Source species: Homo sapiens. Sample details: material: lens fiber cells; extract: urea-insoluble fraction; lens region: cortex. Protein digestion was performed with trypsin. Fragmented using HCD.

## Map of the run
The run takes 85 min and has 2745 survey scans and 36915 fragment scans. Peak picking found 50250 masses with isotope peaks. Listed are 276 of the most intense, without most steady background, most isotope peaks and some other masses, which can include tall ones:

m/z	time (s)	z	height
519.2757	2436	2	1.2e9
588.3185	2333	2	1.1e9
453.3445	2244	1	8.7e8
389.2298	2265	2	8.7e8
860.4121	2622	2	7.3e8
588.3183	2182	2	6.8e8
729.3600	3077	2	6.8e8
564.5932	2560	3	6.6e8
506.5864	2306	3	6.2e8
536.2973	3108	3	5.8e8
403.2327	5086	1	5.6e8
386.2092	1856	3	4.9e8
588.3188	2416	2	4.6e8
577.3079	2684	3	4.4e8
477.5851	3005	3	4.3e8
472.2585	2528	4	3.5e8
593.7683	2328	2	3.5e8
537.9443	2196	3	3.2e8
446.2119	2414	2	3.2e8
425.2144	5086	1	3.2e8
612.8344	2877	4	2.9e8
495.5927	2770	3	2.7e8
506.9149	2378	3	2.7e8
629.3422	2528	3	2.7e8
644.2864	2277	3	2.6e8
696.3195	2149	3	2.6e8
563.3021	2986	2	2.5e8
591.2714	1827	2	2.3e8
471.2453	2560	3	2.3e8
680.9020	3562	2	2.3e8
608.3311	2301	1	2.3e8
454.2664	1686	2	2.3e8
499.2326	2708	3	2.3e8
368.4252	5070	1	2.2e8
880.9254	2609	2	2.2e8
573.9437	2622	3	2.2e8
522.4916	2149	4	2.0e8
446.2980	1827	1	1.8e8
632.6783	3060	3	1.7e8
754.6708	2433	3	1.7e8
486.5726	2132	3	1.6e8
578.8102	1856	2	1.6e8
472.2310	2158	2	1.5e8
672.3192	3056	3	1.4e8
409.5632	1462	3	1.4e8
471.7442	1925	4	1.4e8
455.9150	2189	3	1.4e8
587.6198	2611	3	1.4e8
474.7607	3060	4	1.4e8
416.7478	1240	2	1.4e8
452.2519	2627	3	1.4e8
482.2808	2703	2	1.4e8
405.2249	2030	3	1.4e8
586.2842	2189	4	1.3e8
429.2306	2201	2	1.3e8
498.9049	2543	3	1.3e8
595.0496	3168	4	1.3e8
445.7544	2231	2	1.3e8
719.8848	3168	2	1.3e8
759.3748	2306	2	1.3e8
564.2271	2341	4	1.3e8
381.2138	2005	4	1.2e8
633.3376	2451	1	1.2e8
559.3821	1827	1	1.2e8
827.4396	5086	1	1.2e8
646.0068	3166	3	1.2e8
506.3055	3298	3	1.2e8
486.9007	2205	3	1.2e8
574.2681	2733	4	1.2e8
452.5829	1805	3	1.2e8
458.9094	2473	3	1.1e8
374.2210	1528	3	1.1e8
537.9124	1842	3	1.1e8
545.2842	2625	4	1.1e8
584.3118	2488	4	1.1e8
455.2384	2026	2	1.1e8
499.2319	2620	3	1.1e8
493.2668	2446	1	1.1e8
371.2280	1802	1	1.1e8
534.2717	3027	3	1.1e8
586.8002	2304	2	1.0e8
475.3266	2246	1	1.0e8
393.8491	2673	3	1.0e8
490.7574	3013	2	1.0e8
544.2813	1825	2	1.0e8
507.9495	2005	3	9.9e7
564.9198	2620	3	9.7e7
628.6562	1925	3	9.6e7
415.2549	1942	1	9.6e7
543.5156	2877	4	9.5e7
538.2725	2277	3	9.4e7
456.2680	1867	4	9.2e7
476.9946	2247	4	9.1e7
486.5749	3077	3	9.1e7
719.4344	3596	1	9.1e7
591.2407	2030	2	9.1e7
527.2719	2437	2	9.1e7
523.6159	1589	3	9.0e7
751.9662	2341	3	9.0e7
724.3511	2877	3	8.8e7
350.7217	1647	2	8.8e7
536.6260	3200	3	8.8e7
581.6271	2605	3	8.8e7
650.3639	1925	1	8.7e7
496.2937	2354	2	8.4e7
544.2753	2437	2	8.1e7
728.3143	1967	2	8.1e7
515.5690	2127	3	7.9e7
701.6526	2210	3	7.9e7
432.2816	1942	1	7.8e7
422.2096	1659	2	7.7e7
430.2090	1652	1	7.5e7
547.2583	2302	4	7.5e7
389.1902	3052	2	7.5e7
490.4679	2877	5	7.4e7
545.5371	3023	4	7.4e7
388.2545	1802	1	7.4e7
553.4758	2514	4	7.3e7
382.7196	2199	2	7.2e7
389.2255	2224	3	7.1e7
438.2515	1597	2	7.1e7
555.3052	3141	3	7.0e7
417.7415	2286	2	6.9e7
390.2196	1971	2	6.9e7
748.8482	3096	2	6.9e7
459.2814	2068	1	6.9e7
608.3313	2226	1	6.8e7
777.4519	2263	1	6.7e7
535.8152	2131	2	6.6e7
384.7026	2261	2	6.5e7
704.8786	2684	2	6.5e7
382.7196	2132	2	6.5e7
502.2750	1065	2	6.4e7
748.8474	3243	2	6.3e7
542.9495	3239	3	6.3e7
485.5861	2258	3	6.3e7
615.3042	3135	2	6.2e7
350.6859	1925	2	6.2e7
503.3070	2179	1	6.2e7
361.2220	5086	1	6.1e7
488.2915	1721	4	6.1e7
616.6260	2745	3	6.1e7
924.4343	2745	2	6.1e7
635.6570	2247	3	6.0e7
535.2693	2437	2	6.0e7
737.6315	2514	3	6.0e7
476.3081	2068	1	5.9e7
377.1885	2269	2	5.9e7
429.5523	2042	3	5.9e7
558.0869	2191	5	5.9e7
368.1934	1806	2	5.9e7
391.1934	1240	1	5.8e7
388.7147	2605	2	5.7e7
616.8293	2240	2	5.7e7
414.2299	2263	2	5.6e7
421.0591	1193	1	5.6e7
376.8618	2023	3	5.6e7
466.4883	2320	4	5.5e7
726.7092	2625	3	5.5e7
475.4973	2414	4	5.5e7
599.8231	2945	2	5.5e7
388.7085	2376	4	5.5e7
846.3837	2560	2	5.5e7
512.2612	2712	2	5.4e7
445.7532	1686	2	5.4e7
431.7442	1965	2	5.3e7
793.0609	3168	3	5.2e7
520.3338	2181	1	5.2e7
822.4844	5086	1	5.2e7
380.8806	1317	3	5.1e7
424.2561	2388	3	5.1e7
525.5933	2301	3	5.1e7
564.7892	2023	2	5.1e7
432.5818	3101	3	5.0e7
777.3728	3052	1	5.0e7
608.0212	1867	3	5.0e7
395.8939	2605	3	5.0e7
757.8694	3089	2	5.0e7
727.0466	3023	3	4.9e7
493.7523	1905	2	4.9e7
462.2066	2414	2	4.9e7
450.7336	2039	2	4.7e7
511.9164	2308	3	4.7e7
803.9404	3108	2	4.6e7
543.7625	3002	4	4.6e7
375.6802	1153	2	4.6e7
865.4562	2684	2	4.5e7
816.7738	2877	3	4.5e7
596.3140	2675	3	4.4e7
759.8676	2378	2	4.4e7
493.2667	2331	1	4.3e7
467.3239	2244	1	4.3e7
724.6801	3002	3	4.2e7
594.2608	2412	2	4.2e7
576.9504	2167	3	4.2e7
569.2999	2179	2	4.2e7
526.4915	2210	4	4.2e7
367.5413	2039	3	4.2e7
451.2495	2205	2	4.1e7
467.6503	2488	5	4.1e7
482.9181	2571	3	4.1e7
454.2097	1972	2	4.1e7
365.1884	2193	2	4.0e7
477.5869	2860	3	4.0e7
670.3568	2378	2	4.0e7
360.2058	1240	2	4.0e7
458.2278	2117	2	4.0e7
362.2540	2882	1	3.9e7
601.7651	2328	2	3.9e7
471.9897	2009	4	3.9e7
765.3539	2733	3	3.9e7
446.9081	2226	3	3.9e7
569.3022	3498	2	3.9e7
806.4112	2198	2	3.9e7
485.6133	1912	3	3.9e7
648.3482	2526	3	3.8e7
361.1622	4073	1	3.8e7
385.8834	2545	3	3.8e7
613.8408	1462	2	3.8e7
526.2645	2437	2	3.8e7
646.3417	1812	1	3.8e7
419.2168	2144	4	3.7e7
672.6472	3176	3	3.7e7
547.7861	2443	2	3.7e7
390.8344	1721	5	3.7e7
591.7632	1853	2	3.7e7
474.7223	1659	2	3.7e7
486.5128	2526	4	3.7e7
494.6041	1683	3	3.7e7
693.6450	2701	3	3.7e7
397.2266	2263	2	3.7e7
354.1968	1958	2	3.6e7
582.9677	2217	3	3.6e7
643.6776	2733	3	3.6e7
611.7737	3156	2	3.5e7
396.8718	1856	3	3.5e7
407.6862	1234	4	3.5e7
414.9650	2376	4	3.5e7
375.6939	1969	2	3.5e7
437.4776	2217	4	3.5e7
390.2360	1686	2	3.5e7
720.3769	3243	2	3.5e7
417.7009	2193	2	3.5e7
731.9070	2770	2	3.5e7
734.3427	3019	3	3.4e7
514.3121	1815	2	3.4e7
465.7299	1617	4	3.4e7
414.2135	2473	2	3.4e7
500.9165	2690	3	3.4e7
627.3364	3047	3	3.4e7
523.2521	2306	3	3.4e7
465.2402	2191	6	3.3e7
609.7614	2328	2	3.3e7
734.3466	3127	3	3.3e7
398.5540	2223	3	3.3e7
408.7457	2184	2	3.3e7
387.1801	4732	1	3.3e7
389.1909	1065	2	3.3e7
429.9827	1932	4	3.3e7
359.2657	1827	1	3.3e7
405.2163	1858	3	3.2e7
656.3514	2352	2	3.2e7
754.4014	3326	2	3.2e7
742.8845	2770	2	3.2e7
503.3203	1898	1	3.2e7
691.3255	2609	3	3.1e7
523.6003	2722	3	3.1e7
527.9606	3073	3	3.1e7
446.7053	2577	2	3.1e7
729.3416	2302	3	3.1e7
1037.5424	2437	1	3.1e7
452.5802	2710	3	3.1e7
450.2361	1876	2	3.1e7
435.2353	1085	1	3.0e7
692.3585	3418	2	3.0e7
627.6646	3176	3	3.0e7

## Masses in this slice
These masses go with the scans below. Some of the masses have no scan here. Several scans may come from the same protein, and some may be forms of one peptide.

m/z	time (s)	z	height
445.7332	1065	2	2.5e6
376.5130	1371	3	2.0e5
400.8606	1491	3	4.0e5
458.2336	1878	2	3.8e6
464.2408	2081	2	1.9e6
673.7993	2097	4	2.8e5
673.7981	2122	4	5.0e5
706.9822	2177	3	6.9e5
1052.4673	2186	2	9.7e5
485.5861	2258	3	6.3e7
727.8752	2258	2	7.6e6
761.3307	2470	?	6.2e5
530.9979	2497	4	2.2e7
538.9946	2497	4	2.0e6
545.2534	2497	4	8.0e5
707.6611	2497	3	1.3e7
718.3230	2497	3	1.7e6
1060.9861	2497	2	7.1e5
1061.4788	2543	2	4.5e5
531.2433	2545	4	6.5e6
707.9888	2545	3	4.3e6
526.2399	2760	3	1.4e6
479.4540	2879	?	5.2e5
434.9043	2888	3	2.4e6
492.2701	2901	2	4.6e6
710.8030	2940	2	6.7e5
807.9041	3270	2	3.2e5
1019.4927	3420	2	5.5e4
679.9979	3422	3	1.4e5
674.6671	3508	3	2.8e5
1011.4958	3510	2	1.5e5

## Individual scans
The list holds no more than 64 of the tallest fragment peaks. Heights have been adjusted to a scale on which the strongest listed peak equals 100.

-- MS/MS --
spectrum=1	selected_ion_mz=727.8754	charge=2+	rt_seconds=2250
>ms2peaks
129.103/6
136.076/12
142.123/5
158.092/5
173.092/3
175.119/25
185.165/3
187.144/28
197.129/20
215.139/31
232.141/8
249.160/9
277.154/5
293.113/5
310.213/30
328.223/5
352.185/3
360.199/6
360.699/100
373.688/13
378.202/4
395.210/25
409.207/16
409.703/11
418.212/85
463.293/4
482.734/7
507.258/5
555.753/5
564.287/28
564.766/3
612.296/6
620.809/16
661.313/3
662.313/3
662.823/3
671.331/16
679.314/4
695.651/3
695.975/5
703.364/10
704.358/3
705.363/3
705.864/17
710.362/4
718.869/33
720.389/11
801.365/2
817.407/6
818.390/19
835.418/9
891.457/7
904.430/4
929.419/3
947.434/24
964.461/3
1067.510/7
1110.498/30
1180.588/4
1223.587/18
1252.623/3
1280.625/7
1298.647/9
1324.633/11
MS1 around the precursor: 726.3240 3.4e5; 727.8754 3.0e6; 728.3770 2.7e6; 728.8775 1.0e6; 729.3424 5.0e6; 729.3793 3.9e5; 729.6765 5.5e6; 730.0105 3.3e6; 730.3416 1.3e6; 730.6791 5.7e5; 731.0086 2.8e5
Peptide call: ITLYEDRGFQGR
How sure: 99%
Alternatives: -
Source protein: Gamma-crystallin D (CRYGD, P07320)
Fragment matches: 136.076 [immonium Y] | 158.092 [y1-17] | 175.119 [y1] | 187.144 [a2] | 197.129 [b2-18] | 215.139 [b2] | 232.141 [y2] | 249.160 [LY-28 internal] | 277.154 [LY internal] | 293.113 [YE internal] | 310.213 [b3-18] | 328.223 [b3] | 352.185 [y6-17^2] | 360.199 [y3] | 360.699 [y6^2] | 378.202 [TLY internal] | 409.207 [y7-18^2] | 409.703 [y7-17^2] | 418.212 [y7^2] | 482.734 [y8^2] | 555.753 [y9-17^2] | 564.287 [y5] | 620.809 [y10^2] | 662.823 [y11-17^2] | 671.331 [y11^2] | 703.364 [y6-17] | 718.869 [prec-18^2] | 720.389 [y6] | 817.407 [y7-18] | 818.390 [y7-17] | 835.418 [y7] | 891.457 [b7] | 947.434 [y8-17] | 964.461 [y8] | 1110.498 [y9-17] | 1280.625 [b11] | 1324.633 [y11-17]

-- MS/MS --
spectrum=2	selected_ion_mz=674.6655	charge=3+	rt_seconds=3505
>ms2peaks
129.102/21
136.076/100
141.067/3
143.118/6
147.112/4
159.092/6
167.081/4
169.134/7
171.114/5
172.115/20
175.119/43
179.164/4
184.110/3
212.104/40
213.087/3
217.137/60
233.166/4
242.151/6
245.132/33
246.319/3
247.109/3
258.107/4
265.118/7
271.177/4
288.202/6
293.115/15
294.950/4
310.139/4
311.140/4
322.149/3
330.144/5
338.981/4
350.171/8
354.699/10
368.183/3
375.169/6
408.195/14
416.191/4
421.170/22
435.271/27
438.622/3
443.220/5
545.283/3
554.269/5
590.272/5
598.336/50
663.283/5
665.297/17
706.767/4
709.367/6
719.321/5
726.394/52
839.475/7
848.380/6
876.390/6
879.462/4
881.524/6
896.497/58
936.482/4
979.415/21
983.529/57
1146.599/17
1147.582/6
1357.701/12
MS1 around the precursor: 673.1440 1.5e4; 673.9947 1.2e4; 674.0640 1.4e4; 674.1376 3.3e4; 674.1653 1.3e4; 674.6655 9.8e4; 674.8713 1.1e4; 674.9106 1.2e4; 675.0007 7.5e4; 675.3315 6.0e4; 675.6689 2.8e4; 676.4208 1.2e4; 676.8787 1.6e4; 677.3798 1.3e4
Peptide call: MLYEQPNYSGLQYFLR
How sure: 99%
Alternatives: -
Source protein: Gamma-crystallin D (CRYGD, P07320)
Fragment matches: 136.076 [immonium Y] | 143.118 [GL-28 internal] | 171.114 [GL internal] | 175.119 [y1] | 184.110 [PN-28 internal] | 212.104 [PN internal] | 217.137 [a2] | 242.151 [LQ internal] | 245.132 [b2] | 258.107 [EQ internal] | 265.118 [YE-28 internal] | 271.177 [y2-17] | 288.202 [y2] | 293.115 [YE internal] | 311.140 [YF internal] | 375.169 [PNY internal] | 408.195 [b3] | 421.170 [YEQ internal] | 435.271 [y3] | 598.336 [y4] | 665.297 [b5] | 709.367 [y5-17] | 726.394 [y5] | 839.475 [y6] | 876.390 [b7] | 879.462 [y7-17] | 896.497 [y7] | 983.529 [y8] | 1146.599 [y9] | 1357.701 [y11]

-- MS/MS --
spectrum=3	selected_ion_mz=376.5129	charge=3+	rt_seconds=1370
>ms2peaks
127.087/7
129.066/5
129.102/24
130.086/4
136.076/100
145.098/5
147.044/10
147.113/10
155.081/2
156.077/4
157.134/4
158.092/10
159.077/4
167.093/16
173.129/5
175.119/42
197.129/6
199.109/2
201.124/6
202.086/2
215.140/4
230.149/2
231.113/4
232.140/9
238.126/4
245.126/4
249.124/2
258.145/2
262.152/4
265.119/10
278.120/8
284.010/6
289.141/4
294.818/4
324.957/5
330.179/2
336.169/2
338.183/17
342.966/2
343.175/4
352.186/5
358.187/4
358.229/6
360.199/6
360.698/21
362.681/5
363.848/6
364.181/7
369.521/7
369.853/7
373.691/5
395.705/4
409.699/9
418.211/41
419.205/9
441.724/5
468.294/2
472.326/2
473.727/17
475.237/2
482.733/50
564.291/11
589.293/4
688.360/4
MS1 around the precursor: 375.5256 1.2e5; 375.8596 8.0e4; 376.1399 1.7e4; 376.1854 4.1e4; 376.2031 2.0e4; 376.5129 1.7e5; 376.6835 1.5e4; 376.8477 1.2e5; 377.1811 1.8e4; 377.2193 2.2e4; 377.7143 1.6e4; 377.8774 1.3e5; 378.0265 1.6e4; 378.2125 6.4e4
Against scan 1, the neutral mass is about 327.22 Da lighter. The peaks in common include that scan's y1, y2, y3, y5, y6^2, y7^2 and y8^2.
Peptide call: YEDRGFQGR
How sure: 99%
Alternatives: -
Source protein: Gamma-crystallin D (CRYGD, P07320)
Fragment matches: 136.076 [immonium Y] | 158.092 [y1-17] | 175.119 [y1] | 232.140 [y2] | 265.119 [a2] | 343.175 [y3-17] | 352.186 [y6-17^2] | 360.199 [y3] | 360.698 [y6^2] | 409.699 [y7-17^2] | 418.211 [y7^2] | 473.727 [y8-18^2] | 482.733 [y8^2] | 564.291 [y5]

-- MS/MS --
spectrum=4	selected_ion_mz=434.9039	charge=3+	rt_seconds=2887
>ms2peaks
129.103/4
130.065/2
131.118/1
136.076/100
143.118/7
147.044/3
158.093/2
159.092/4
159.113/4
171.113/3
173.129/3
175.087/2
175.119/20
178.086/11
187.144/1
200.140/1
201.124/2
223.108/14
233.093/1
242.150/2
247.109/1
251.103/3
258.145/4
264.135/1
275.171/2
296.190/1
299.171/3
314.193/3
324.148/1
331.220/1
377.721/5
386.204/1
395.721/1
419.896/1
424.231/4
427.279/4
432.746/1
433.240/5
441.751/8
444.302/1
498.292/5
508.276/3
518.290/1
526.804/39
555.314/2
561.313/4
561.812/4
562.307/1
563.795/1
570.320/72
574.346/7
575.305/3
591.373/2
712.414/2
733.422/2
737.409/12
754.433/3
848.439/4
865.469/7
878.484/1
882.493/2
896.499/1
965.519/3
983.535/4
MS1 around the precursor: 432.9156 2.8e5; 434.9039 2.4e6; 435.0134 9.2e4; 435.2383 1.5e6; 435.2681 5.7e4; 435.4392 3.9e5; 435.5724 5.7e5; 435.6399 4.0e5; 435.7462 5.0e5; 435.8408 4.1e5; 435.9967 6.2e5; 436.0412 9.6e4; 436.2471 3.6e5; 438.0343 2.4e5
Peptide call: YSGLQYFLRR
How sure: 99%
Alternatives: -
Source protein: Gamma-crystallin D (CRYGD, P07320)
Fragment matches: 136.076 [immonium Y] | 143.118 [GL-28 internal] | 158.093 [y1-17] | 171.113 [GL internal] | 175.119 [y1] | 223.108 [a2] | 233.093 [b2-18] | 242.150 [LQ internal] | 251.103 [b2] | 258.145 [SGL internal] | 296.190 [y4^2] | 299.171 [GLQ internal] | 314.193 [y2-17] | 331.220 [y2] | 377.721 [y5^2] | 386.204 [SGLQ internal] | 427.279 [y3-17] | 433.240 [y6-17^2] | 441.751 [y6^2] | 444.302 [y3] | 498.292 [y7^2] | 518.290 [y8-17^2] | 526.804 [y8^2] | 561.313 [y9-18^2] | 561.812 [y9-17^2] | 570.320 [y9^2] | 574.346 [y4-17] | 591.373 [y4] | 737.409 [y5-17] | 754.433 [y5] | 865.469 [y6-17] | 882.493 [y6]

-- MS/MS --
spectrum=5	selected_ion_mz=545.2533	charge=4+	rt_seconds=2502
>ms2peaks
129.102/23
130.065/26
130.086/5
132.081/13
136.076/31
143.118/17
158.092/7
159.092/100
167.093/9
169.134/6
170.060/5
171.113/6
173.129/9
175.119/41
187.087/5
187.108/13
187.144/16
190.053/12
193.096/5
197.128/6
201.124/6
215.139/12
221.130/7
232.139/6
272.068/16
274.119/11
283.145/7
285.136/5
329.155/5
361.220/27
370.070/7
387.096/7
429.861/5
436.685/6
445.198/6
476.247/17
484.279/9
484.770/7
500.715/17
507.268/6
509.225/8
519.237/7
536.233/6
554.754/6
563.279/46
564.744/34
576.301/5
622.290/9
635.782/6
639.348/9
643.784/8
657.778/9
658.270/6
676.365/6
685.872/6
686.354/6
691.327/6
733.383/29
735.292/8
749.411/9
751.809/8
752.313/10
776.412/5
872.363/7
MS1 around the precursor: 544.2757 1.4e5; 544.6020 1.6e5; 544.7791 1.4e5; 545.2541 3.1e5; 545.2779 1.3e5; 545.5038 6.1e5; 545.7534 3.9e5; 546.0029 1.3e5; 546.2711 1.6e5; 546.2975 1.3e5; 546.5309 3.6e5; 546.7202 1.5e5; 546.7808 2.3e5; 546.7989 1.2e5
Peptide call: RGDYAD[Carbamidomethyl]HQQWMGLSDSVR
How sure: 30%
Alternatives: [Carbamidomethyl]-RGDYADHQQWMGLSDSVR, 20%; RGDYADH[Carbamidomethyl]QQWMGLSDSVR, 20%
The doubt is over which residue is modified.
Source protein: Gamma-crystallin D (CRYGD, P07320), if the peptide is right
Fragment matches (first sequence): 136.076 [immonium Y] | 143.118 [GL-28 internal] | 158.092 [y1-17] | 159.092 [immonium W] | 171.113 [GL internal] | 173.129 [LS-28 internal] | 175.119 [y1] | 187.108 [SV internal] | 201.124 [LS internal] | 329.155 [b3] | 361.220 [y3] | 436.685 [b7^2] | 476.247 [y4] | 500.715 [b8^2] | 563.279 [y5] | 564.744 [b9^2] | 657.778 [b10^2] | 676.365 [y6] | 733.383 [y7] | 735.292 [b6] | 751.809 [b12^2] | 752.313 [b12^2 isotope] | 872.363 [b7]

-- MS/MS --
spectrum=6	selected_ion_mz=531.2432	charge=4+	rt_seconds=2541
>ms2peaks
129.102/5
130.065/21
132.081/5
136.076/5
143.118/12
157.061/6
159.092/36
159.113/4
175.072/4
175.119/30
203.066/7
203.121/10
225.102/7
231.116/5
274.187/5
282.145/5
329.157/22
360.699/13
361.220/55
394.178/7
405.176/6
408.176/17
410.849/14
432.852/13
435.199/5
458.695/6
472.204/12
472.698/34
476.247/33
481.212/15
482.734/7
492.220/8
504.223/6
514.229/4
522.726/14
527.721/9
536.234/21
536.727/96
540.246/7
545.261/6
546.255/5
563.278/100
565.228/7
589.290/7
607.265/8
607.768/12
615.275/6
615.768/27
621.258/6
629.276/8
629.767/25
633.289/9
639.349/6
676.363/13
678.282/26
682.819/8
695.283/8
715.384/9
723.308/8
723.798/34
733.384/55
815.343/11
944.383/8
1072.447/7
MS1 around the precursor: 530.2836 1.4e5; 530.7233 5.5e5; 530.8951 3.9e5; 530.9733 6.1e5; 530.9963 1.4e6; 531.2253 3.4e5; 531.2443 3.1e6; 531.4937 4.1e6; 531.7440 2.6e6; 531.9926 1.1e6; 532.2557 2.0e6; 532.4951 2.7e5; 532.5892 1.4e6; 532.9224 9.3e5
Peptide call: RGDYADHQ[Deamidated]QWMGLSDSVR
How sure: 85%
Alternatives: RGDYADHQQ[Deamidated]WMGLSDSVR, 15%
The doubt is over which residue is modified.
Source protein: Gamma-crystallin D (CRYGD, P07320)
Fragment matches (first sequence): 136.076 [immonium Y] | 159.092 [immonium W] | 175.072 [SD-28 internal] | 175.119 [y1] | 203.066 [SD internal] | 274.187 [y2] | 282.145 [y5^2] | 329.157 [b3] | 361.220 [y3] | 408.176 [b7^2] | 472.698 [b8^2] | 476.247 [y4] | 492.220 [b4] | 527.721 [b9-18^2] | 536.727 [b9^2] | 546.255 [y5-17] | 563.278 [y5] | 621.258 [b10-17^2] | 629.767 [b10^2] | 676.363 [y6] | 678.282 [b6] | 695.283 [b11^2] | 723.798 [b12^2] | 733.384 [y7] | 815.343 [b7] | 944.383 [b8] | 1072.447 [b9]

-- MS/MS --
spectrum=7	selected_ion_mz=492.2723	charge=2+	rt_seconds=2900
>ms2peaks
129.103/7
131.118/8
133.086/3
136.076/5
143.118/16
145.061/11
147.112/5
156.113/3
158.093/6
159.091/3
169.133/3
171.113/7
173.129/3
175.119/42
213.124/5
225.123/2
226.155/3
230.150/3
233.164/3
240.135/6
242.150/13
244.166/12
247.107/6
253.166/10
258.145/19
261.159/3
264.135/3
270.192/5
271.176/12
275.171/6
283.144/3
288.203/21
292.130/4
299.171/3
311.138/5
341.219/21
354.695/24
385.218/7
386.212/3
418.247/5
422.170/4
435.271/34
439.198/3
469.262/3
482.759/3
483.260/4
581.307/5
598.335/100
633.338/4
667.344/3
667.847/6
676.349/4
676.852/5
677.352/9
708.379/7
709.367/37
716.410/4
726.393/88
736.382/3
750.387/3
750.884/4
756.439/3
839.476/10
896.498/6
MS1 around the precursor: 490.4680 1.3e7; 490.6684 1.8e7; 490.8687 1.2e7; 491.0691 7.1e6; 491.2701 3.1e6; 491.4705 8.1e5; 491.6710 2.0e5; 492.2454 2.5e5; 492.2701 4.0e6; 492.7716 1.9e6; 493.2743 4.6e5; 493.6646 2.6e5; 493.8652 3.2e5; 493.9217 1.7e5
Compared with scan 2, the neutral mass is about 1038.44 Da lighter. Recurring here: that scan's y1, y2, y3, y4, y5, y6 and y7.
Peptide call: SGLQYFLR
How sure: 99%
Alternatives: -
Source protein: Gamma-crystallin D (CRYGD, P07320)
Fragment matches: 136.076 [immonium Y] | 143.118 [GL-28 internal] | 145.061 [b2] | 158.093 [y1-17] | 171.113 [GL internal] | 175.119 [y1] | 230.150 [a3] | 233.164 [FL-28 internal] | 240.135 [b3-18] | 242.150 [LQ internal] | 258.145 [b3] | 261.159 [FL internal] | 264.135 [QY-28 internal] | 270.192 [y2-18] | 271.176 [y2-17] | 283.144 [YF-28 internal] | 288.203 [y2] | 292.130 [QY internal] | 299.171 [GLQ internal] | 311.138 [YF internal] | 418.247 [y3-17] | 435.271 [y3] | 439.198 [QYF internal] | 483.260 [prec-18^2] | 581.307 [y4-17] | 598.335 [y4] | 709.367 [y5-17] | 726.393 [y5] | 839.476 [y6] | 896.498 [y7]

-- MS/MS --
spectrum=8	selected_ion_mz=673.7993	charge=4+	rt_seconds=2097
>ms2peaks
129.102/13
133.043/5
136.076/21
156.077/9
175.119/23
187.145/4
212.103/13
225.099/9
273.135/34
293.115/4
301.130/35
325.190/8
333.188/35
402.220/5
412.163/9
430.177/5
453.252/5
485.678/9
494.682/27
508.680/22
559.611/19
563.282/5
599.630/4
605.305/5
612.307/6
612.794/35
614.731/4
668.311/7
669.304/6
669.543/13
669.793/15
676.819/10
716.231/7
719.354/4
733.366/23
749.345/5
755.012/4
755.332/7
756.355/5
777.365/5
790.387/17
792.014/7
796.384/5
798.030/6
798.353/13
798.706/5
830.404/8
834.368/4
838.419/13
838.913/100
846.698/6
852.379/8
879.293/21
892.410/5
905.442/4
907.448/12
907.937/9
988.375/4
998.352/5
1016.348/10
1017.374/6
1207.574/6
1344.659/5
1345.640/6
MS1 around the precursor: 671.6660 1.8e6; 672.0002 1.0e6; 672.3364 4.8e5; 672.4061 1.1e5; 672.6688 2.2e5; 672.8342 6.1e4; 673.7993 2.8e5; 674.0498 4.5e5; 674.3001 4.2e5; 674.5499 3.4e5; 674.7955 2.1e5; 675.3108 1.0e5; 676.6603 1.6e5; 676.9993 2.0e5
Peptide call: HYEC[Carbamidomethyl]SSDHPNLQPYLSRC[Carbamidomethyl]N[Deamidated]SAR
How sure: 95%
Alternatives: -
Source protein: Gamma-crystallin D (CRYGD, P07320)
Fragment matches: 133.043 [immonium C(cam)] | 136.076 [immonium Y] | 175.119 [y1] | 212.103 [PN internal] | 273.135 [a2] | 293.115 [YE internal] | 301.130 [b2] | 325.190 [PNL internal] | 333.188 [y3] | 412.163 [b3-18] | 430.177 [b3] | 508.680 [b8^2] | 559.611 [y14^3] | 605.305 [y15^3] | 612.794 [y10^2] | 668.311 [y11-17^2] | 669.543 [prec-17^4] | 669.793 [prec-17^4 isotope] | 676.819 [y11^2] | 733.366 [y12^2] | 755.012 [y19^3] | 790.387 [y13^2] | 830.404 [y14-17^2] | 838.913 [y14^2] | 852.379 [y21^3] | 879.293 [b7] | 907.448 [y15^2] | 998.352 [b8-18] | 1016.348 [b8]

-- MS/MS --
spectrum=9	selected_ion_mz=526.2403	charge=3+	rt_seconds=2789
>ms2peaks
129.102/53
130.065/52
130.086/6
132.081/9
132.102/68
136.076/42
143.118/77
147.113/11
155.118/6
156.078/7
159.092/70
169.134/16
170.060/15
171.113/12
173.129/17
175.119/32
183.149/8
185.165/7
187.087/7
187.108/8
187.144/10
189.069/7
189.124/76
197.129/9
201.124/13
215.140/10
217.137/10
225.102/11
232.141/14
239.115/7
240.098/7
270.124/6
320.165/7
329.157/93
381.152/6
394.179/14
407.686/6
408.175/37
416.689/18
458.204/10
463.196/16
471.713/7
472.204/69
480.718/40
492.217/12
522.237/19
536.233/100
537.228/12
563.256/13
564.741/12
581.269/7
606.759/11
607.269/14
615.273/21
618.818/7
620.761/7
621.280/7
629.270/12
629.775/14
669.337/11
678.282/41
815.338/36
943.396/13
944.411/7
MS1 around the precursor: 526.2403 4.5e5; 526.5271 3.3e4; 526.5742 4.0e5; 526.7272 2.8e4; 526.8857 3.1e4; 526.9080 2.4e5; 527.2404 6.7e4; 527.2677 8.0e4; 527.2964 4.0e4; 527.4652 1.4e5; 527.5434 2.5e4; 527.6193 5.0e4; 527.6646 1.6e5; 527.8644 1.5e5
Relative to scan 6, the neutral mass is about 545.24 Da lighter. Shared peaks include that scan's b3, b4, b6, b7 and b7^2.
Peptide call: RGDYADHQQWMGL
How sure: 99%
Alternatives: -
Source protein: Gamma-crystallin D (CRYGD, P07320)
Fragment matches: 132.102 [y1] | 136.076 [immonium Y] | 156.078 [b3-18^2] | 159.092 [immonium W] | 171.113 [y2-18] | 189.069 [MG internal] | 189.124 [y2] | 320.165 [y3] | 329.157 [b3] | 381.152 [DHQ internal] | 408.175 [b7^2] | 463.196 [b8-18^2] | 472.204 [b8^2] | 492.217 [b4] | 536.233 [b9^2] | 563.256 [b5] | 620.761 [b10-17^2] | 629.270 [b10^2] | 629.775 [b10^2 isotope] | 678.282 [b6] | 815.338 [b7] | 943.396 [b8]

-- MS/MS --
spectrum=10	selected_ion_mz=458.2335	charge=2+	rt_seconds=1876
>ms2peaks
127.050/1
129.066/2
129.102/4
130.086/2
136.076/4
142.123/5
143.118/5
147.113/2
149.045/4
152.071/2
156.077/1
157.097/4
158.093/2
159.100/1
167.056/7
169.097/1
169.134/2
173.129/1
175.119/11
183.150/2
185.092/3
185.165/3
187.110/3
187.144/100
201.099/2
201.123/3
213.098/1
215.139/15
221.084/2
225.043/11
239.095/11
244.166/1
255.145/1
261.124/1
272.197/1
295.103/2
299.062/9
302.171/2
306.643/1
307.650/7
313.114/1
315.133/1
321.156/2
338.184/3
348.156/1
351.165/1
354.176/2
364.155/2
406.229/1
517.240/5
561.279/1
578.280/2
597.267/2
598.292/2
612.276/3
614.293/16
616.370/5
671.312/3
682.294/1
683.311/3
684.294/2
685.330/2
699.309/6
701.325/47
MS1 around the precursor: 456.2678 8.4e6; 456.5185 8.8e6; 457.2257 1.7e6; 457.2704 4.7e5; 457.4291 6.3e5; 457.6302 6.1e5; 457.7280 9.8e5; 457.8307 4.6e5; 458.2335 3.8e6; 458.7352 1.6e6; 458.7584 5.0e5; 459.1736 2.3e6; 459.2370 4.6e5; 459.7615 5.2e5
Peptide call: TLSEYFR
How sure: 30%
Alternatives: -
Source protein: V-type proton ATPase catalytic subunit A (ATP6V1A, P38606), if the peptide is right
Fragment matches: 136.076 [immonium Y] | 158.093 [y1-17] | 173.129 [LS-28 internal] | 175.119 [y1] | 187.144 [a2] | 201.123 [LS internal] | 215.139 [b2] | 302.171 [b3] | 307.650 [y4^2] | 351.165 [y5^2] | 597.267 [y4-17] | 614.293 [y4] | 683.311 [y5-18] | 684.294 [y5-17] | 701.325 [y5]

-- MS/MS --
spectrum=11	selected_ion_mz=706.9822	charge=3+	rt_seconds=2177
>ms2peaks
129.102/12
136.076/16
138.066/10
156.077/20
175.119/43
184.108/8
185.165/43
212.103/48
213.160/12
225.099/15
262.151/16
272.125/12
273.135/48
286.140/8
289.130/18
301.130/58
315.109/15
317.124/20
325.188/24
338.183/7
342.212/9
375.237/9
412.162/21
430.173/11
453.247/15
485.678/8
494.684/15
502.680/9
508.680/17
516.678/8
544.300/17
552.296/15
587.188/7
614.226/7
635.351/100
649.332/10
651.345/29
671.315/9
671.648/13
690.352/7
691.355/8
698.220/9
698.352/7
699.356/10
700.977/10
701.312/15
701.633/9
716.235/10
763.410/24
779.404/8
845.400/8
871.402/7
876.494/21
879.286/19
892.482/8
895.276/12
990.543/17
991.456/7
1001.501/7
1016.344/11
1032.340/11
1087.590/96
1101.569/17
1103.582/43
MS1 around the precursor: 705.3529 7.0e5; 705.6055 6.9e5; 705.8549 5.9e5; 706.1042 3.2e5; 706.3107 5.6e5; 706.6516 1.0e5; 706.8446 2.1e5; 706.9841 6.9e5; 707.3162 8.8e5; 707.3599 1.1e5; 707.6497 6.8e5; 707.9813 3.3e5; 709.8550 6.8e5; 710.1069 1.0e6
Peptide call: HYEC[Carbamidomethyl]SSDHP[Oxidation]NLQPYLSR
How sure: 45%
Alternatives: HYEC[Carbamidomethyl]SSDH[Oxidation]PNLQPYLSR, 30%
The doubt is over which residue is modified.
Source protein: Gamma-crystallin D (CRYGD, P07320), if the peptide is right
Fragment matches (first sequence): 136.076 [immonium Y] | 175.119 [y1] | 262.151 [y2] | 273.135 [a2] | 301.130 [b2] | 375.237 [y3] | 412.162 [b3-18] | 430.173 [b3] | 453.247 [NLQP internal] | 508.680 [b8^2] | 552.296 [y9^2] | 635.351 [y5] | 700.977 [prec-18^3] | 701.312 [prec-17^3] | 763.410 [y6] | 876.494 [y7] | 879.286 [b7] | 990.543 [y8] | 1016.344 [b8] | 1103.582 [y9]

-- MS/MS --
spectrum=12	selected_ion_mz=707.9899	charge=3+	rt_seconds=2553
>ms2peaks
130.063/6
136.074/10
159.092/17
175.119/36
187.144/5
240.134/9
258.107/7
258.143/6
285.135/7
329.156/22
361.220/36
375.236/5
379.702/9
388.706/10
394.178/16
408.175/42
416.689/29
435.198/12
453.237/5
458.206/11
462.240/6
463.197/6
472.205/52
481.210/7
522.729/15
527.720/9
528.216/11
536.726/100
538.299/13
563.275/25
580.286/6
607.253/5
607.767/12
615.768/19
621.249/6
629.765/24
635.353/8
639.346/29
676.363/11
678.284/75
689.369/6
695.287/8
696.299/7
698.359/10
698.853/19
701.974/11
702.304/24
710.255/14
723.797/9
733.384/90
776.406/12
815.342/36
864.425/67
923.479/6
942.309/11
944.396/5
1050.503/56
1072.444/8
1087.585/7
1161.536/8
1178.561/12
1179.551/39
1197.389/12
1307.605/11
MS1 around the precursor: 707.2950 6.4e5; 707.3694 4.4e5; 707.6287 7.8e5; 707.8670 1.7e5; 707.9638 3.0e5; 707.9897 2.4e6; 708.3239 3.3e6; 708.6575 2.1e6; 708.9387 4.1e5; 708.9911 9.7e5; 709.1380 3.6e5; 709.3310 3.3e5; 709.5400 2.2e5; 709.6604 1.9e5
The same neutral mass as scan 6, at another charge and at about the same time. A modification may sit on another residue here, which would move the fragments between the two sites. Shared peaks include scan 6's b10^2, b11^2, b12^2, y1, y3, y5, y6 and y7.
Peptide call: RGDYADHQQ[Deamidated]WMGLSDSVR
How sure: 80%
Alternatives: RGDYADHQ[Deamidated]QWMGLSDSVR, 15%
The doubt is over which residue is modified.
Source protein: Gamma-crystallin D (CRYGD, P07320)
Fragment matches (first sequence): 136.074 [immonium Y] | 159.092 [immonium W] | 175.119 [y1] | 240.134 [GLS-18 internal] | 258.107 [QQ[Deamidated] internal] | 258.143 [GLS internal] | 329.156 [b3] | 361.220 [y3] | 408.175 [b7^2] | 463.197 [b8-18^2] | 472.205 [b8^2] | 527.720 [b9-18^2] | 528.216 [b9-17^2] | 536.726 [b9^2] | 563.275 [y5] | 621.249 [b10-17^2] | 629.765 [b10^2] | 676.363 [y6] | 678.284 [b6] | 695.287 [b11^2] | 702.304 [prec-17^3] | 723.797 [b12^2] | 733.384 [y7] | 815.342 [b7] | 864.425 [y8] | 1050.503 [y9] | 1072.444 [b9] | 1161.536 [y10-18] | 1179.551 [y10] | 1307.605 [y11]

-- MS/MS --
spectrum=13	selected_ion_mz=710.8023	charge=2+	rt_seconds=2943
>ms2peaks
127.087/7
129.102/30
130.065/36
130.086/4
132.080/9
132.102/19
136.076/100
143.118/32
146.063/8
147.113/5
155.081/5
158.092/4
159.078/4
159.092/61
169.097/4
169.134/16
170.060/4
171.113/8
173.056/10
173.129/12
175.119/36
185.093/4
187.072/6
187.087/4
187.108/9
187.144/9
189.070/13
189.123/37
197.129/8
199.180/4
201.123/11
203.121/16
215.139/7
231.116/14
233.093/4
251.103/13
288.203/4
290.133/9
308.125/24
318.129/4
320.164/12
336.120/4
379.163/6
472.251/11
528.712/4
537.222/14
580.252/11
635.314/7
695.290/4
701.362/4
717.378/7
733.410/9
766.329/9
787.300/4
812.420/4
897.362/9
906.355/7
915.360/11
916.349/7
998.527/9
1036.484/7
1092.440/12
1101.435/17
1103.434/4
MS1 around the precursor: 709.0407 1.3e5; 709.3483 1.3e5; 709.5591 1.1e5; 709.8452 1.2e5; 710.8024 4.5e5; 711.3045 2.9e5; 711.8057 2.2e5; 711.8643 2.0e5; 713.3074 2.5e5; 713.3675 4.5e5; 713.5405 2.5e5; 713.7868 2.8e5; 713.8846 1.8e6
Against scan 9, this peptide measures about 156.11 Da lighter. Recurring here: scan 9's y1, y2 and y3. Shifted by that mass: that scan's b8 to 787.300 (b7 here).
Peptide call: GDYADHQQWMGL
How sure: 99%
Alternatives: -
Source protein: Gamma-crystallin D (CRYGD, P07320)
Fragment matches: 132.102 [y1] | 136.076 [immonium Y] | 159.092 [immonium W] | 171.113 [y2-18] | 173.056 [b2] | 189.123 [y2] | 308.125 [a3] | 320.164 [y3] | 336.120 [b3] | 787.300 [b7] | 915.360 [b8] | 1101.435 [b9]

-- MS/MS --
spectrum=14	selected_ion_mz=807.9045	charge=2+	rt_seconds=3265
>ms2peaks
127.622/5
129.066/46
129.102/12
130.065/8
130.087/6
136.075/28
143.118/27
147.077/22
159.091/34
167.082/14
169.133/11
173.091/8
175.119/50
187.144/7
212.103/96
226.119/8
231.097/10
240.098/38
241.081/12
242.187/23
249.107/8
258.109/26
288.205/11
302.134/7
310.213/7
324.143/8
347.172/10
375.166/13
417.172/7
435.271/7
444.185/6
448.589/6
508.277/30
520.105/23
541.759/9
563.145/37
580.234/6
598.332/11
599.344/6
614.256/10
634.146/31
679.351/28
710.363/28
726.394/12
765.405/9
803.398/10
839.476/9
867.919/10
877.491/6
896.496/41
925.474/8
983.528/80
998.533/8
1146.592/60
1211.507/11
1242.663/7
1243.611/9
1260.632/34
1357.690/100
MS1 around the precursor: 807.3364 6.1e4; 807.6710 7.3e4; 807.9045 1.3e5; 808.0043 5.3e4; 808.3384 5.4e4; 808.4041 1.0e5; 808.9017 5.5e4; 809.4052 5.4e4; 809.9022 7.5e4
Against scan 2, the neutral mass is about 407.18 Da lighter. Recurring here: that scan's y3, y4, y5, y6, y7, y8, y9 and y11. Moved by the same mass: that scan's b5 to 258.109 (b2 here).
Peptide call: EQPNYSGLQYFLR
How sure: 99%
Alternatives: -
Source protein: Gamma-crystallin D (CRYGD, P07320)
Fragment matches: 136.075 [immonium Y] | 175.119 [y1] | 212.103 [PN internal] | 226.119 [QP internal] | 240.098 [b2-18] | 241.081 [b2-17] | 258.109 [b2] | 288.205 [y2] | 375.166 [PNY internal] | 435.271 [y3] | 598.332 [y4] | 614.256 [b5-18] | 679.351 [y11^2] | 726.394 [y5] | 839.476 [y6] | 896.496 [y7] | 983.528 [y8] | 1146.592 [y9] | 1243.611 [y10-17] | 1260.632 [y10] | 1357.690 [y11]

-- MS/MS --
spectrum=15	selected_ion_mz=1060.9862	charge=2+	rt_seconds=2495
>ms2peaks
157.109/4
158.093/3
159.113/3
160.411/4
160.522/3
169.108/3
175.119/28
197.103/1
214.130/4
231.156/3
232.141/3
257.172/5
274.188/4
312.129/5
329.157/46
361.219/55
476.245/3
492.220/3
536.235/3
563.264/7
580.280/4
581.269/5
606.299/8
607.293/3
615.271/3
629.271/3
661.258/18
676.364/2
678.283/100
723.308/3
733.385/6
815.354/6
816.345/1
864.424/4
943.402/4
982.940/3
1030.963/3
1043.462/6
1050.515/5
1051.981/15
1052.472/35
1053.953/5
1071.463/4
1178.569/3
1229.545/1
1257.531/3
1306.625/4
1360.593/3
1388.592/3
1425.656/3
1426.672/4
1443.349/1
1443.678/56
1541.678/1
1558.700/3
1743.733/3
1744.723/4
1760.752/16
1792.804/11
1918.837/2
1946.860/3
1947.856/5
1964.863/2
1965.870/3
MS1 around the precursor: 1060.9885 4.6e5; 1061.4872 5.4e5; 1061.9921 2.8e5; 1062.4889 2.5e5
Relative to scan 6, this peptide measures about 0.99 Da lighter. The peaks in common include that scan's b6, b7, y1, y2, y3, y4, y6 and y7. Shifted by that mass, divided by the ion's charge: scan 6's b8 to 943.402, b9 to 1071.463, b9^2 to 536.235, b10^2 to 629.271, b12^2 to 723.308.
Peptide call: RGDYADHQQWMGLSDSVR
How sure: 99%
Alternatives: -
Source protein: Gamma-crystallin D (CRYGD, P07320)
Fragment matches: 157.109 [y1-18] | 158.093 [y1-17] | 175.119 [y1] | 197.103 [b2-17] | 214.130 [b2] | 274.188 [y2] | 312.129 [b3-17] | 329.157 [b3] | 361.219 [y3] | 476.245 [y4] | 492.220 [b4] | 536.235 [b9^2] | 563.264 [b5] | 581.269 [y10-17^2] | 629.271 [b10^2] | 661.258 [b6-17] | 676.364 [y6] | 678.283 [b6] | 723.308 [b12^2] | 733.385 [y7] | 815.354 [b7] | 864.424 [y8] | 943.402 [b8] | 982.940 [y17^2] | 1043.462 [a9] | 1050.515 [y9] | 1051.981 [prec-18^2] | 1052.472 [prec-17^2] | 1071.463 [b9] | 1178.569 [y10] | 1229.545 [a10] | 1257.531 [b10] | 1306.625 [y11] | 1360.593 [a11] | 1388.592 [b11] | 1425.656 [y12-18] | 1426.672 [y12-17] | 1443.678 [y12] | 1541.678 [b13-17] | 1558.700 [b13] | 1743.733 [b15-17] | 1744.723 [b15-17 isotope] | 1760.752 [b15] | 1792.804 [y15] | 1946.860 [b17] | 1947.856 [y17-17] | 1964.863 [y17] | 1965.870 [y17 isotope]

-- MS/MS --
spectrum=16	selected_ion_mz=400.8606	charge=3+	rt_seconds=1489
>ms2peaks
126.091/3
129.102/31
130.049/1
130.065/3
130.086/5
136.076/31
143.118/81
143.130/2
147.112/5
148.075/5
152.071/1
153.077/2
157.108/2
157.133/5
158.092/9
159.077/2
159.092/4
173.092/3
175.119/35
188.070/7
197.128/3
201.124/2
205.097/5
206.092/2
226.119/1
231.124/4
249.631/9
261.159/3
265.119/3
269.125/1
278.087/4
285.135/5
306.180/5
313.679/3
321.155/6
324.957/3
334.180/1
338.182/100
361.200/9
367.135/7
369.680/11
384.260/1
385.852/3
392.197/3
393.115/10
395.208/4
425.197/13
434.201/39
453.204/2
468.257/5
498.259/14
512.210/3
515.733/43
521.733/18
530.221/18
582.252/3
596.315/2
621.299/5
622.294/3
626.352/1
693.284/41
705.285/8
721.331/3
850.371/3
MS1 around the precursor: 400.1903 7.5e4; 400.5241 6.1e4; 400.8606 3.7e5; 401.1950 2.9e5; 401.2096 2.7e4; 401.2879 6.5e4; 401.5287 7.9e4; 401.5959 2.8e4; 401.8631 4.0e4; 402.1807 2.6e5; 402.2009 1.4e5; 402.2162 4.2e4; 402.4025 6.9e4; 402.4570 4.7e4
Peptide call: [Carbamidomethyl]-LYEREDYR
How sure: 85%
Alternatives: -
Source protein: Gamma-crystallin D (CRYGD, P07320)
Fragment matches: 136.076 [immonium Y] | 143.118 [a1] | 157.108 [y1-18] | 158.092 [y1-17] | 175.119 [y1] | 306.180 [a2] | 321.155 [y2-17] | 334.180 [b2] | 338.182 [y2] | 369.680 [y5^2] | 425.197 [y6-18^2] | 434.201 [y6^2] | 453.204 [y3] | 515.733 [y7^2] | 530.221 [ERED internal] | 582.252 [y4] | 721.331 [y5-17] | 850.371 [y6-17]

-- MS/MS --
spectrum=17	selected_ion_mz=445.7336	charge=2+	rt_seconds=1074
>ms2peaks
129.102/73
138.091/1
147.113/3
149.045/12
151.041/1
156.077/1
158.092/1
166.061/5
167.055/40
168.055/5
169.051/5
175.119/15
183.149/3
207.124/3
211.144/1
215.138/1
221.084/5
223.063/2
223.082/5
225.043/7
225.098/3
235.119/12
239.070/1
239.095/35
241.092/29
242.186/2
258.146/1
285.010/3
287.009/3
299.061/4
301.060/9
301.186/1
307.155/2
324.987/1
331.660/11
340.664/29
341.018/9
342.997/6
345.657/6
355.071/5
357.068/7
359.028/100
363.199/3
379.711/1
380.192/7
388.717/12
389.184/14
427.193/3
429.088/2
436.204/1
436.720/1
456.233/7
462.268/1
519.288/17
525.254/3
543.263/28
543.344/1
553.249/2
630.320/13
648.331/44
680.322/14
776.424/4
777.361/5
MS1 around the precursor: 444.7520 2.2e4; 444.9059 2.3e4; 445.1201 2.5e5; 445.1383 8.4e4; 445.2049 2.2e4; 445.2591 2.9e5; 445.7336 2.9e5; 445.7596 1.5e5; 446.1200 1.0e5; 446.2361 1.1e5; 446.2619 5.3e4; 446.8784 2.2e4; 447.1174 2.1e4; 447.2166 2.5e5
Peptide call: IPHSGSHR
How sure: 99%
Alternatives: -
Source protein: Gamma-crystallin D (CRYGD, P07320)
Fragment matches: 158.092 [y1-17] | 175.119 [y1] | 183.149 [a2] | 211.144 [b2] | 331.660 [y6-18^2] | 340.664 [y6^2] | 456.233 [y4] | 525.254 [y5-18] | 543.263 [y5] | 680.322 [y6]

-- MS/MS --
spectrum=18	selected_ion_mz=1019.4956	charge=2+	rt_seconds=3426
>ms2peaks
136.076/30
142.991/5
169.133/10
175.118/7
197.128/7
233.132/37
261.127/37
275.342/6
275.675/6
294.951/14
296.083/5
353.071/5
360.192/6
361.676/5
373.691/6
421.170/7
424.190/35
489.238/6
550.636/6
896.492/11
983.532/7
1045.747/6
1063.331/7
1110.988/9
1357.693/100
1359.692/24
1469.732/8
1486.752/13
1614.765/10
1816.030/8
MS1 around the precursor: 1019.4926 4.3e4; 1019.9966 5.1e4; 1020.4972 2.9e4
Compared with scan 2, the neutral mass is about 16.00 Da heavier. Shared peaks include that scan's y1, y7, y8 and y11. Moved by the same mass: scan 2's b2 to 261.127, b3 to 424.190.
Peptide call: M[Oxidation]LYEQPNYSGLQYFLR
How sure: 90%
Alternatives: -
Source protein: Gamma-crystallin D (CRYGD, P07320)
Fragment matches: 136.076 [immonium Y] | 175.118 [y1] | 197.128 [b2-64] | 233.132 [a2] | 261.127 [b2] | 360.192 [b3-64] | 421.170 [YEQ internal] | 424.190 [b3] | 896.492 [y7] | 983.532 [y8] | 1357.693 [y11]

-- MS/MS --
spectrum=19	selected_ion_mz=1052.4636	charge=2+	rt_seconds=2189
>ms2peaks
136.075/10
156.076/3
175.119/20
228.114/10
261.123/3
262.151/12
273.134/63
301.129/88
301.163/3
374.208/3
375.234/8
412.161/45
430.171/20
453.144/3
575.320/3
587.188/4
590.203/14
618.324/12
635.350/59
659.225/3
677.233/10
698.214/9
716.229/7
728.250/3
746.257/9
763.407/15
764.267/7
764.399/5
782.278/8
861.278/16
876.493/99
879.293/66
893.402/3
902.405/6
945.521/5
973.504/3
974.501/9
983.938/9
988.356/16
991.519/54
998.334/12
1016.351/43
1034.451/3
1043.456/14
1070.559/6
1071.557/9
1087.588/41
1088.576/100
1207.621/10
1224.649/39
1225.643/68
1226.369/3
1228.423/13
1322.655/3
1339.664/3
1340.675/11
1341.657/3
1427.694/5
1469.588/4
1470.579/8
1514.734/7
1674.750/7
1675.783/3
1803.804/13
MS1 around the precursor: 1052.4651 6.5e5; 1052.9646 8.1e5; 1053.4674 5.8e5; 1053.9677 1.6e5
Against scan 8, this peptide measures about 588.26 Da lighter. The peaks in common include scan 8's b2, b3, b7, b8 and y1.
Peptide call: HYEC[Carbamidomethyl]SSDHPN[Deamidated]LQPYLSR
How sure: 99%
Alternatives: -
Source protein: Gamma-crystallin D (CRYGD, P07320)
Fragment matches: 136.075 [immonium Y] | 175.119 [y1] | 261.123 [PY internal] | 262.151 [y2] | 273.134 [a2] | 301.129 [b2] | 374.208 [PYL internal] | 375.234 [y3] | 412.161 [b3-18] | 430.171 [b3] | 453.144 [YEC[Carbamidomethyl] internal] | 590.203 [b4] | 618.324 [y5-17] | 635.350 [y5] | 659.225 [b5-18] | 677.233 [b5] | 746.257 [b6-18] | 763.407 [y6] | 764.267 [b6] | 861.278 [b7-18] | 876.493 [y7] | 879.293 [b7] | 893.402 [y15-18^2] | 902.405 [y15^2] | 973.504 [y8-18] | 974.501 [y8-17] | 983.938 [y16^2] | 988.356 [a8] | 991.519 [y8] | 998.334 [b8-18] | 1016.351 [b8] | 1043.456 [prec-18^2] | 1070.559 [y9-18] | 1071.557 [y9-17] | 1088.576 [y9] | 1207.621 [y10-18] | 1225.643 [y10] | 1228.423 [b10] | 1322.655 [y11-18] | 1340.675 [y11] | 1427.694 [y12] | 1469.588 [b12] | 1514.734 [y13] | 1674.750 [y14] | 1803.804 [y15]

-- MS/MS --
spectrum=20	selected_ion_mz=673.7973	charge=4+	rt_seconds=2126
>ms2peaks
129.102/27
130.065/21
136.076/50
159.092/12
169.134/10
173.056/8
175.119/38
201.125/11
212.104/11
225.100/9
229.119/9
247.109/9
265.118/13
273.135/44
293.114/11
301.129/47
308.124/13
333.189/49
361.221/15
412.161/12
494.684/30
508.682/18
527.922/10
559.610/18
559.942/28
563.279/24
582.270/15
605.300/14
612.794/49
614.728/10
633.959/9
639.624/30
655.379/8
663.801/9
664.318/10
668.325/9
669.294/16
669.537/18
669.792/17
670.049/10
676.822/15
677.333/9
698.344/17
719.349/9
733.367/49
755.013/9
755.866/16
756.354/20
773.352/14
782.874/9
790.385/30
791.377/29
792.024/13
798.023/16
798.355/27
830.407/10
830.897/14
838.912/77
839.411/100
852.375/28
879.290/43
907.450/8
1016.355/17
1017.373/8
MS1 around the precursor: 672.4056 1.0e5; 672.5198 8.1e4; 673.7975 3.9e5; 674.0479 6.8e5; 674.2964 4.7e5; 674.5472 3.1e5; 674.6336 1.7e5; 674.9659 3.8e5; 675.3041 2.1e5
Same precursor as scan 8 and at about the same time. Recurring here: that scan's y12^2, y13^2, y14^2, y14^3, y15^2, y15^3, y19^3 and y21^3.
Peptide call: HYEC[Carbamidomethyl]SSDHPNLQPYLSRC[Carbamidomethyl]N[Deamidated]SAR
How sure: 95%
Alternatives: -
Source protein: Gamma-crystallin D (CRYGD, P07320)
Fragment matches: 136.076 [immonium Y] | 175.119 [y1] | 201.125 [LS internal] | 212.104 [PN internal] | 265.118 [YE-28 internal] | 273.135 [a2] | 293.114 [YE internal] | 301.129 [b2] | 333.189 [y3] | 412.161 [b3-18] | 508.682 [b8^2] | 559.610 [y14^3] | 559.942 [y14^3 isotope] | 605.300 [y15^3] | 612.794 [y10^2] | 669.294 [prec-18^4] | 669.537 [prec-17^4] | 669.792 [prec-17^4 isotope] | 670.049 [prec-17^4 2nd isotope] | 676.822 [y11^2] | 733.367 [y12^2] | 755.013 [y19^3] | 790.385 [y13^2] | 798.023 [y20^3] | 798.355 [y20^3 isotope] | 830.407 [y14-17^2] | 838.912 [y14^2] | 839.411 [y14^2 isotope] | 852.375 [y21^3] | 879.290 [b7] | 907.450 [y15^2] | 1016.355 [b8]

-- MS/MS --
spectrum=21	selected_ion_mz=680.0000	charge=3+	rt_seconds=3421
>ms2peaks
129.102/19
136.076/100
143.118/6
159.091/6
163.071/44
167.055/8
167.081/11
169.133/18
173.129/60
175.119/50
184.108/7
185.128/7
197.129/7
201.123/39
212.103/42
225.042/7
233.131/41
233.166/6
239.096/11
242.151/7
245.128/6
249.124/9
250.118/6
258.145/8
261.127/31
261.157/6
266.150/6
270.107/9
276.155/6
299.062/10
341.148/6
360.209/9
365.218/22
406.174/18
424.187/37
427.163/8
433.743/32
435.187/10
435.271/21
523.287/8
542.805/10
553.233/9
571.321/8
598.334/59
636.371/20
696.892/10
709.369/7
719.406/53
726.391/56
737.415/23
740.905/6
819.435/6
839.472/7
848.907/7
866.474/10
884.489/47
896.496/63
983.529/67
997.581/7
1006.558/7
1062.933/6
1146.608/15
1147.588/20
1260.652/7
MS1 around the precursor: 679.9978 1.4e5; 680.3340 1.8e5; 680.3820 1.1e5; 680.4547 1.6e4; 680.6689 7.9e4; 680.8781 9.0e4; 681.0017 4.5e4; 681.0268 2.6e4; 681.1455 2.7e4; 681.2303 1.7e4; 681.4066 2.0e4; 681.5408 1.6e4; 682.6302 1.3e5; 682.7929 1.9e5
Same neutral mass as scan 18, at another charge and at about the same time. The peaks in common include scan 18's b2, b3, y1, y7 and y8.
Peptide call: M[Oxidation]LYEQPNYSGLQYFLR
How sure: 99%
Alternatives: -
Source protein: Gamma-crystallin D (CRYGD, P07320)
Fragment matches: 136.076 [immonium Y] | 175.119 [y1] | 184.108 [PN-28 internal] | 197.129 [b2-64] | 212.103 [PN internal] | 233.131 [a2] | 233.166 [FL-28 internal] | 242.151 [LQ internal] | 258.145 [SGL internal] | 261.127 [b2] | 261.157 [FL internal] | 406.174 [b3-18] | 424.187 [b3] | 435.271 [y3] | 553.233 [b4] | 598.334 [y4] | 709.369 [y5-17] | 726.391 [y5] | 839.472 [y6] | 896.496 [y7] | 983.529 [y8] | 1146.608 [y9]

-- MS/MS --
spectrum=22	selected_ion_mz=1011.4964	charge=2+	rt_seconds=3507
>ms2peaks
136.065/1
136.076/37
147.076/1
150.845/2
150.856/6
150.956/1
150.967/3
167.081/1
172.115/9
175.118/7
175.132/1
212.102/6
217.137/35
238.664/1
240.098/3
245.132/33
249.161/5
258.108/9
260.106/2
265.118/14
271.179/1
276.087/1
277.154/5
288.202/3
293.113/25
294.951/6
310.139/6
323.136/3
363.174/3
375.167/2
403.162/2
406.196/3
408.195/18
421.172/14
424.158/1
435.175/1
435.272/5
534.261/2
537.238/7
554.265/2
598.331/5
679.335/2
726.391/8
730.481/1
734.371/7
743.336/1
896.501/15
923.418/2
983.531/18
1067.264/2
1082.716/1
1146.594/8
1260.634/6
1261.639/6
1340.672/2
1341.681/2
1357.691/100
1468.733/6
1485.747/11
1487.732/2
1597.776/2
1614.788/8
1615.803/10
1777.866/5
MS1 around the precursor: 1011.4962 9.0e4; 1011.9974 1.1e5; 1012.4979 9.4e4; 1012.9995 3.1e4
Same neutral mass as scan 2, at another charge and at about the same time. Shared peaks include scan 2's y2, y3, y4, y5, y7, y8, y9 and y11.
Peptide call: MLYEQPNYSGLQYFLR
How sure: 99%
Alternatives: -
Source protein: Gamma-crystallin D (CRYGD, P07320)
Fragment matches: 136.076 [immonium Y] | 175.118 [y1] | 212.102 [PN internal] | 217.137 [a2] | 240.098 [EQ-18 internal] | 245.132 [b2] | 249.161 [LY-28 internal] | 258.108 [EQ internal] | 265.118 [YE-28 internal] | 271.179 [y2-17] | 277.154 [LY internal] | 288.202 [y2] | 293.113 [YE internal] | 375.167 [PNY internal] | 403.162 [YEQ-18 internal] | 406.196 [LYE internal] | 408.195 [b3] | 421.172 [YEQ internal] | 435.272 [y3] | 537.238 [b4] | 598.331 [y4] | 726.391 [y5] | 734.371 [y12-18^2] | 896.501 [y7] | 983.531 [y8] | 1146.594 [y9] | 1260.634 [y10] | 1261.639 [y10 isotope] | 1340.672 [y11-17] | 1341.681 [y11-17 isotope] | 1357.691 [y11] | 1468.733 [y12-17] | 1485.747 [y12] | 1597.776 [y13-17] | 1614.788 [y13] | 1615.803 [y13 isotope] | 1777.866 [y14]

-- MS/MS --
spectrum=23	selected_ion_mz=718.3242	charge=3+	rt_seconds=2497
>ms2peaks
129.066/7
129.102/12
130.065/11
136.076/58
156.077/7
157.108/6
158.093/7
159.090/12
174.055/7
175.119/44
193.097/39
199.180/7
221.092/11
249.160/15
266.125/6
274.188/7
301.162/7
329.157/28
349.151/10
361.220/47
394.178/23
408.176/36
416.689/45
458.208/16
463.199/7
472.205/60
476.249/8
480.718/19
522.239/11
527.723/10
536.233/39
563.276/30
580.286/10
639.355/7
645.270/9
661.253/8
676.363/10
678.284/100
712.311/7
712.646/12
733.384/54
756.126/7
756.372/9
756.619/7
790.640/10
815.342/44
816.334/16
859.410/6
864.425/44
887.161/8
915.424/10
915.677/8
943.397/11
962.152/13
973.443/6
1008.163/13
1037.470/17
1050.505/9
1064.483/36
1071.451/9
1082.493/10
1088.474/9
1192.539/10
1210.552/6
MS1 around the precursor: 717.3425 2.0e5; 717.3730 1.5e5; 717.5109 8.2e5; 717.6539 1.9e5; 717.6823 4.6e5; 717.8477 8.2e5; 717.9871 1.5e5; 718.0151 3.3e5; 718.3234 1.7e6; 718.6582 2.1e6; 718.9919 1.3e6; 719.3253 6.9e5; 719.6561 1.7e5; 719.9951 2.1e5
Against scan 15, this peptide measures about 31.99 Da heavier. Recurring here: that scan's b9^2, y1, y2, y3, y4, y6, y7 and y8. Shifted by that mass, divided by the ion's charge: that scan's b10^2 to 645.270, y9 to 1082.493, y10 to 1210.552.
Peptide call: RGDYADHQQW[Dioxidation]MGLSDSVR
How sure: 90%
Alternatives: -
Source protein: Gamma-crystallin D (CRYGD, P07320)
Fragment matches: 136.076 [immonium Y] | 156.077 [b3-18^2] | 157.108 [y1-18] | 158.093 [y1-17] | 159.090 [immonium W] | 175.119 [y1] | 266.125 [HQ internal] | 274.188 [y2] | 301.162 [a3] | 329.157 [b3] | 361.220 [y3] | 408.176 [b7^2] | 463.199 [b8-18^2] | 472.205 [b8^2] | 476.249 [y4] | 527.723 [b9-17^2] | 536.233 [b9^2] | 563.276 [y5] | 645.270 [b10^2] | 661.253 [b6-17] | 676.363 [y6] | 678.284 [b6] | 712.311 [prec-18^3] | 712.646 [prec-17^3] | 733.384 [y7] | 815.342 [b7] | 864.425 [y8] | 943.397 [b8] | 1064.483 [y9-18] | 1071.451 [b9] | 1082.493 [y9] | 1192.539 [y10-18] | 1210.552 [y10]

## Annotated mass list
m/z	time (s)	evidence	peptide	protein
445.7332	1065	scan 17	IPHSGSHR	CRYGD
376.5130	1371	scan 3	YEDRGFQGR	CRYGD
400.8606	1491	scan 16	[Carbamidomethyl]-LYEREDYR	CRYGD
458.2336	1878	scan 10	TLSEYFR (only a guess)	ATP6V1A, if the peptide is right
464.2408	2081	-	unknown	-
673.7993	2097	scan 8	HYEC[Carbamidomethyl]SSDHPNLQPYLSRC[Carbamidomethyl]N[Deamidated]SAR	CRYGD
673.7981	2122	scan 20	HYEC[Carbamidomethyl]SSDHPNLQPYLSRC[Carbamidomethyl]N[Deamidated]SAR	CRYGD
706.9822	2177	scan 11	HYEC[Carbamidomethyl]SSDHP[Oxidation]NLQPYLSR (only a guess)	CRYGD, if the peptide is right
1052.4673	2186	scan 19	HYEC[Carbamidomethyl]SSDHPN[Deamidated]LQPYLSR	CRYGD
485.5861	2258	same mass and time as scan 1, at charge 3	ITLYEDRGFQGR	CRYGD
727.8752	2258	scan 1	ITLYEDRGFQGR	CRYGD
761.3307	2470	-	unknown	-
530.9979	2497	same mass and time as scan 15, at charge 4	RGDYADHQQWMGLSDSVR	CRYGD
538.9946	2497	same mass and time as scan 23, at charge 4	RGDYADHQQW[Dioxidation]MGLSDSVR	CRYGD
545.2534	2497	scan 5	RGDYAD[Carbamidomethyl]HQQWMGLSDSVR (only a guess)	CRYGD, if the peptide is right
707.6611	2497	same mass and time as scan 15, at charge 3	RGDYADHQQWMGLSDSVR	CRYGD
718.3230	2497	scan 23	RGDYADHQQW[Dioxidation]MGLSDSVR	CRYGD
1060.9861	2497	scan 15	RGDYADHQQWMGLSDSVR	CRYGD
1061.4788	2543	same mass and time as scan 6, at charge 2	RGDYADHQ[Deamidated]QWMGLSDSVR (site uncertain)	CRYGD
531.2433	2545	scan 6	RGDYADHQ[Deamidated]QWMGLSDSVR (site uncertain)	CRYGD
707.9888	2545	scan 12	RGDYADHQQ[Deamidated]WMGLSDSVR (site uncertain)	CRYGD
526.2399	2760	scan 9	RGDYADHQQWMGL	CRYGD
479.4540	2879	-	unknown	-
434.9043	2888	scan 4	YSGLQYFLRR	CRYGD
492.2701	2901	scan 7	SGLQYFLR	CRYGD
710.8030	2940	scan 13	GDYADHQQWMGL	CRYGD
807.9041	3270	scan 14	EQPNYSGLQYFLR	CRYGD
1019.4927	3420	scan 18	M[Oxidation]LYEQPNYSGLQYFLR	CRYGD
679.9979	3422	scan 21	M[Oxidation]LYEQPNYSGLQYFLR	CRYGD
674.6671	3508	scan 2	MLYEQPNYSGLQYFLR	CRYGD
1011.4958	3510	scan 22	MLYEQPNYSGLQYFLR	CRYGD

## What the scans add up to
- Scans 1, 2, 3, 4, 6, 7, 8, 9, 12, 13, 14, 15, 16, 17, 18, 19, 20, 21, 22 and 23: 13 peptides of Gamma-crystallin D (CRYGD, P07320). These scans cover residues 4-37, 44-77, 82-89 and 92-99 of its 174 residues. Scans 5 and 11 may belong here too.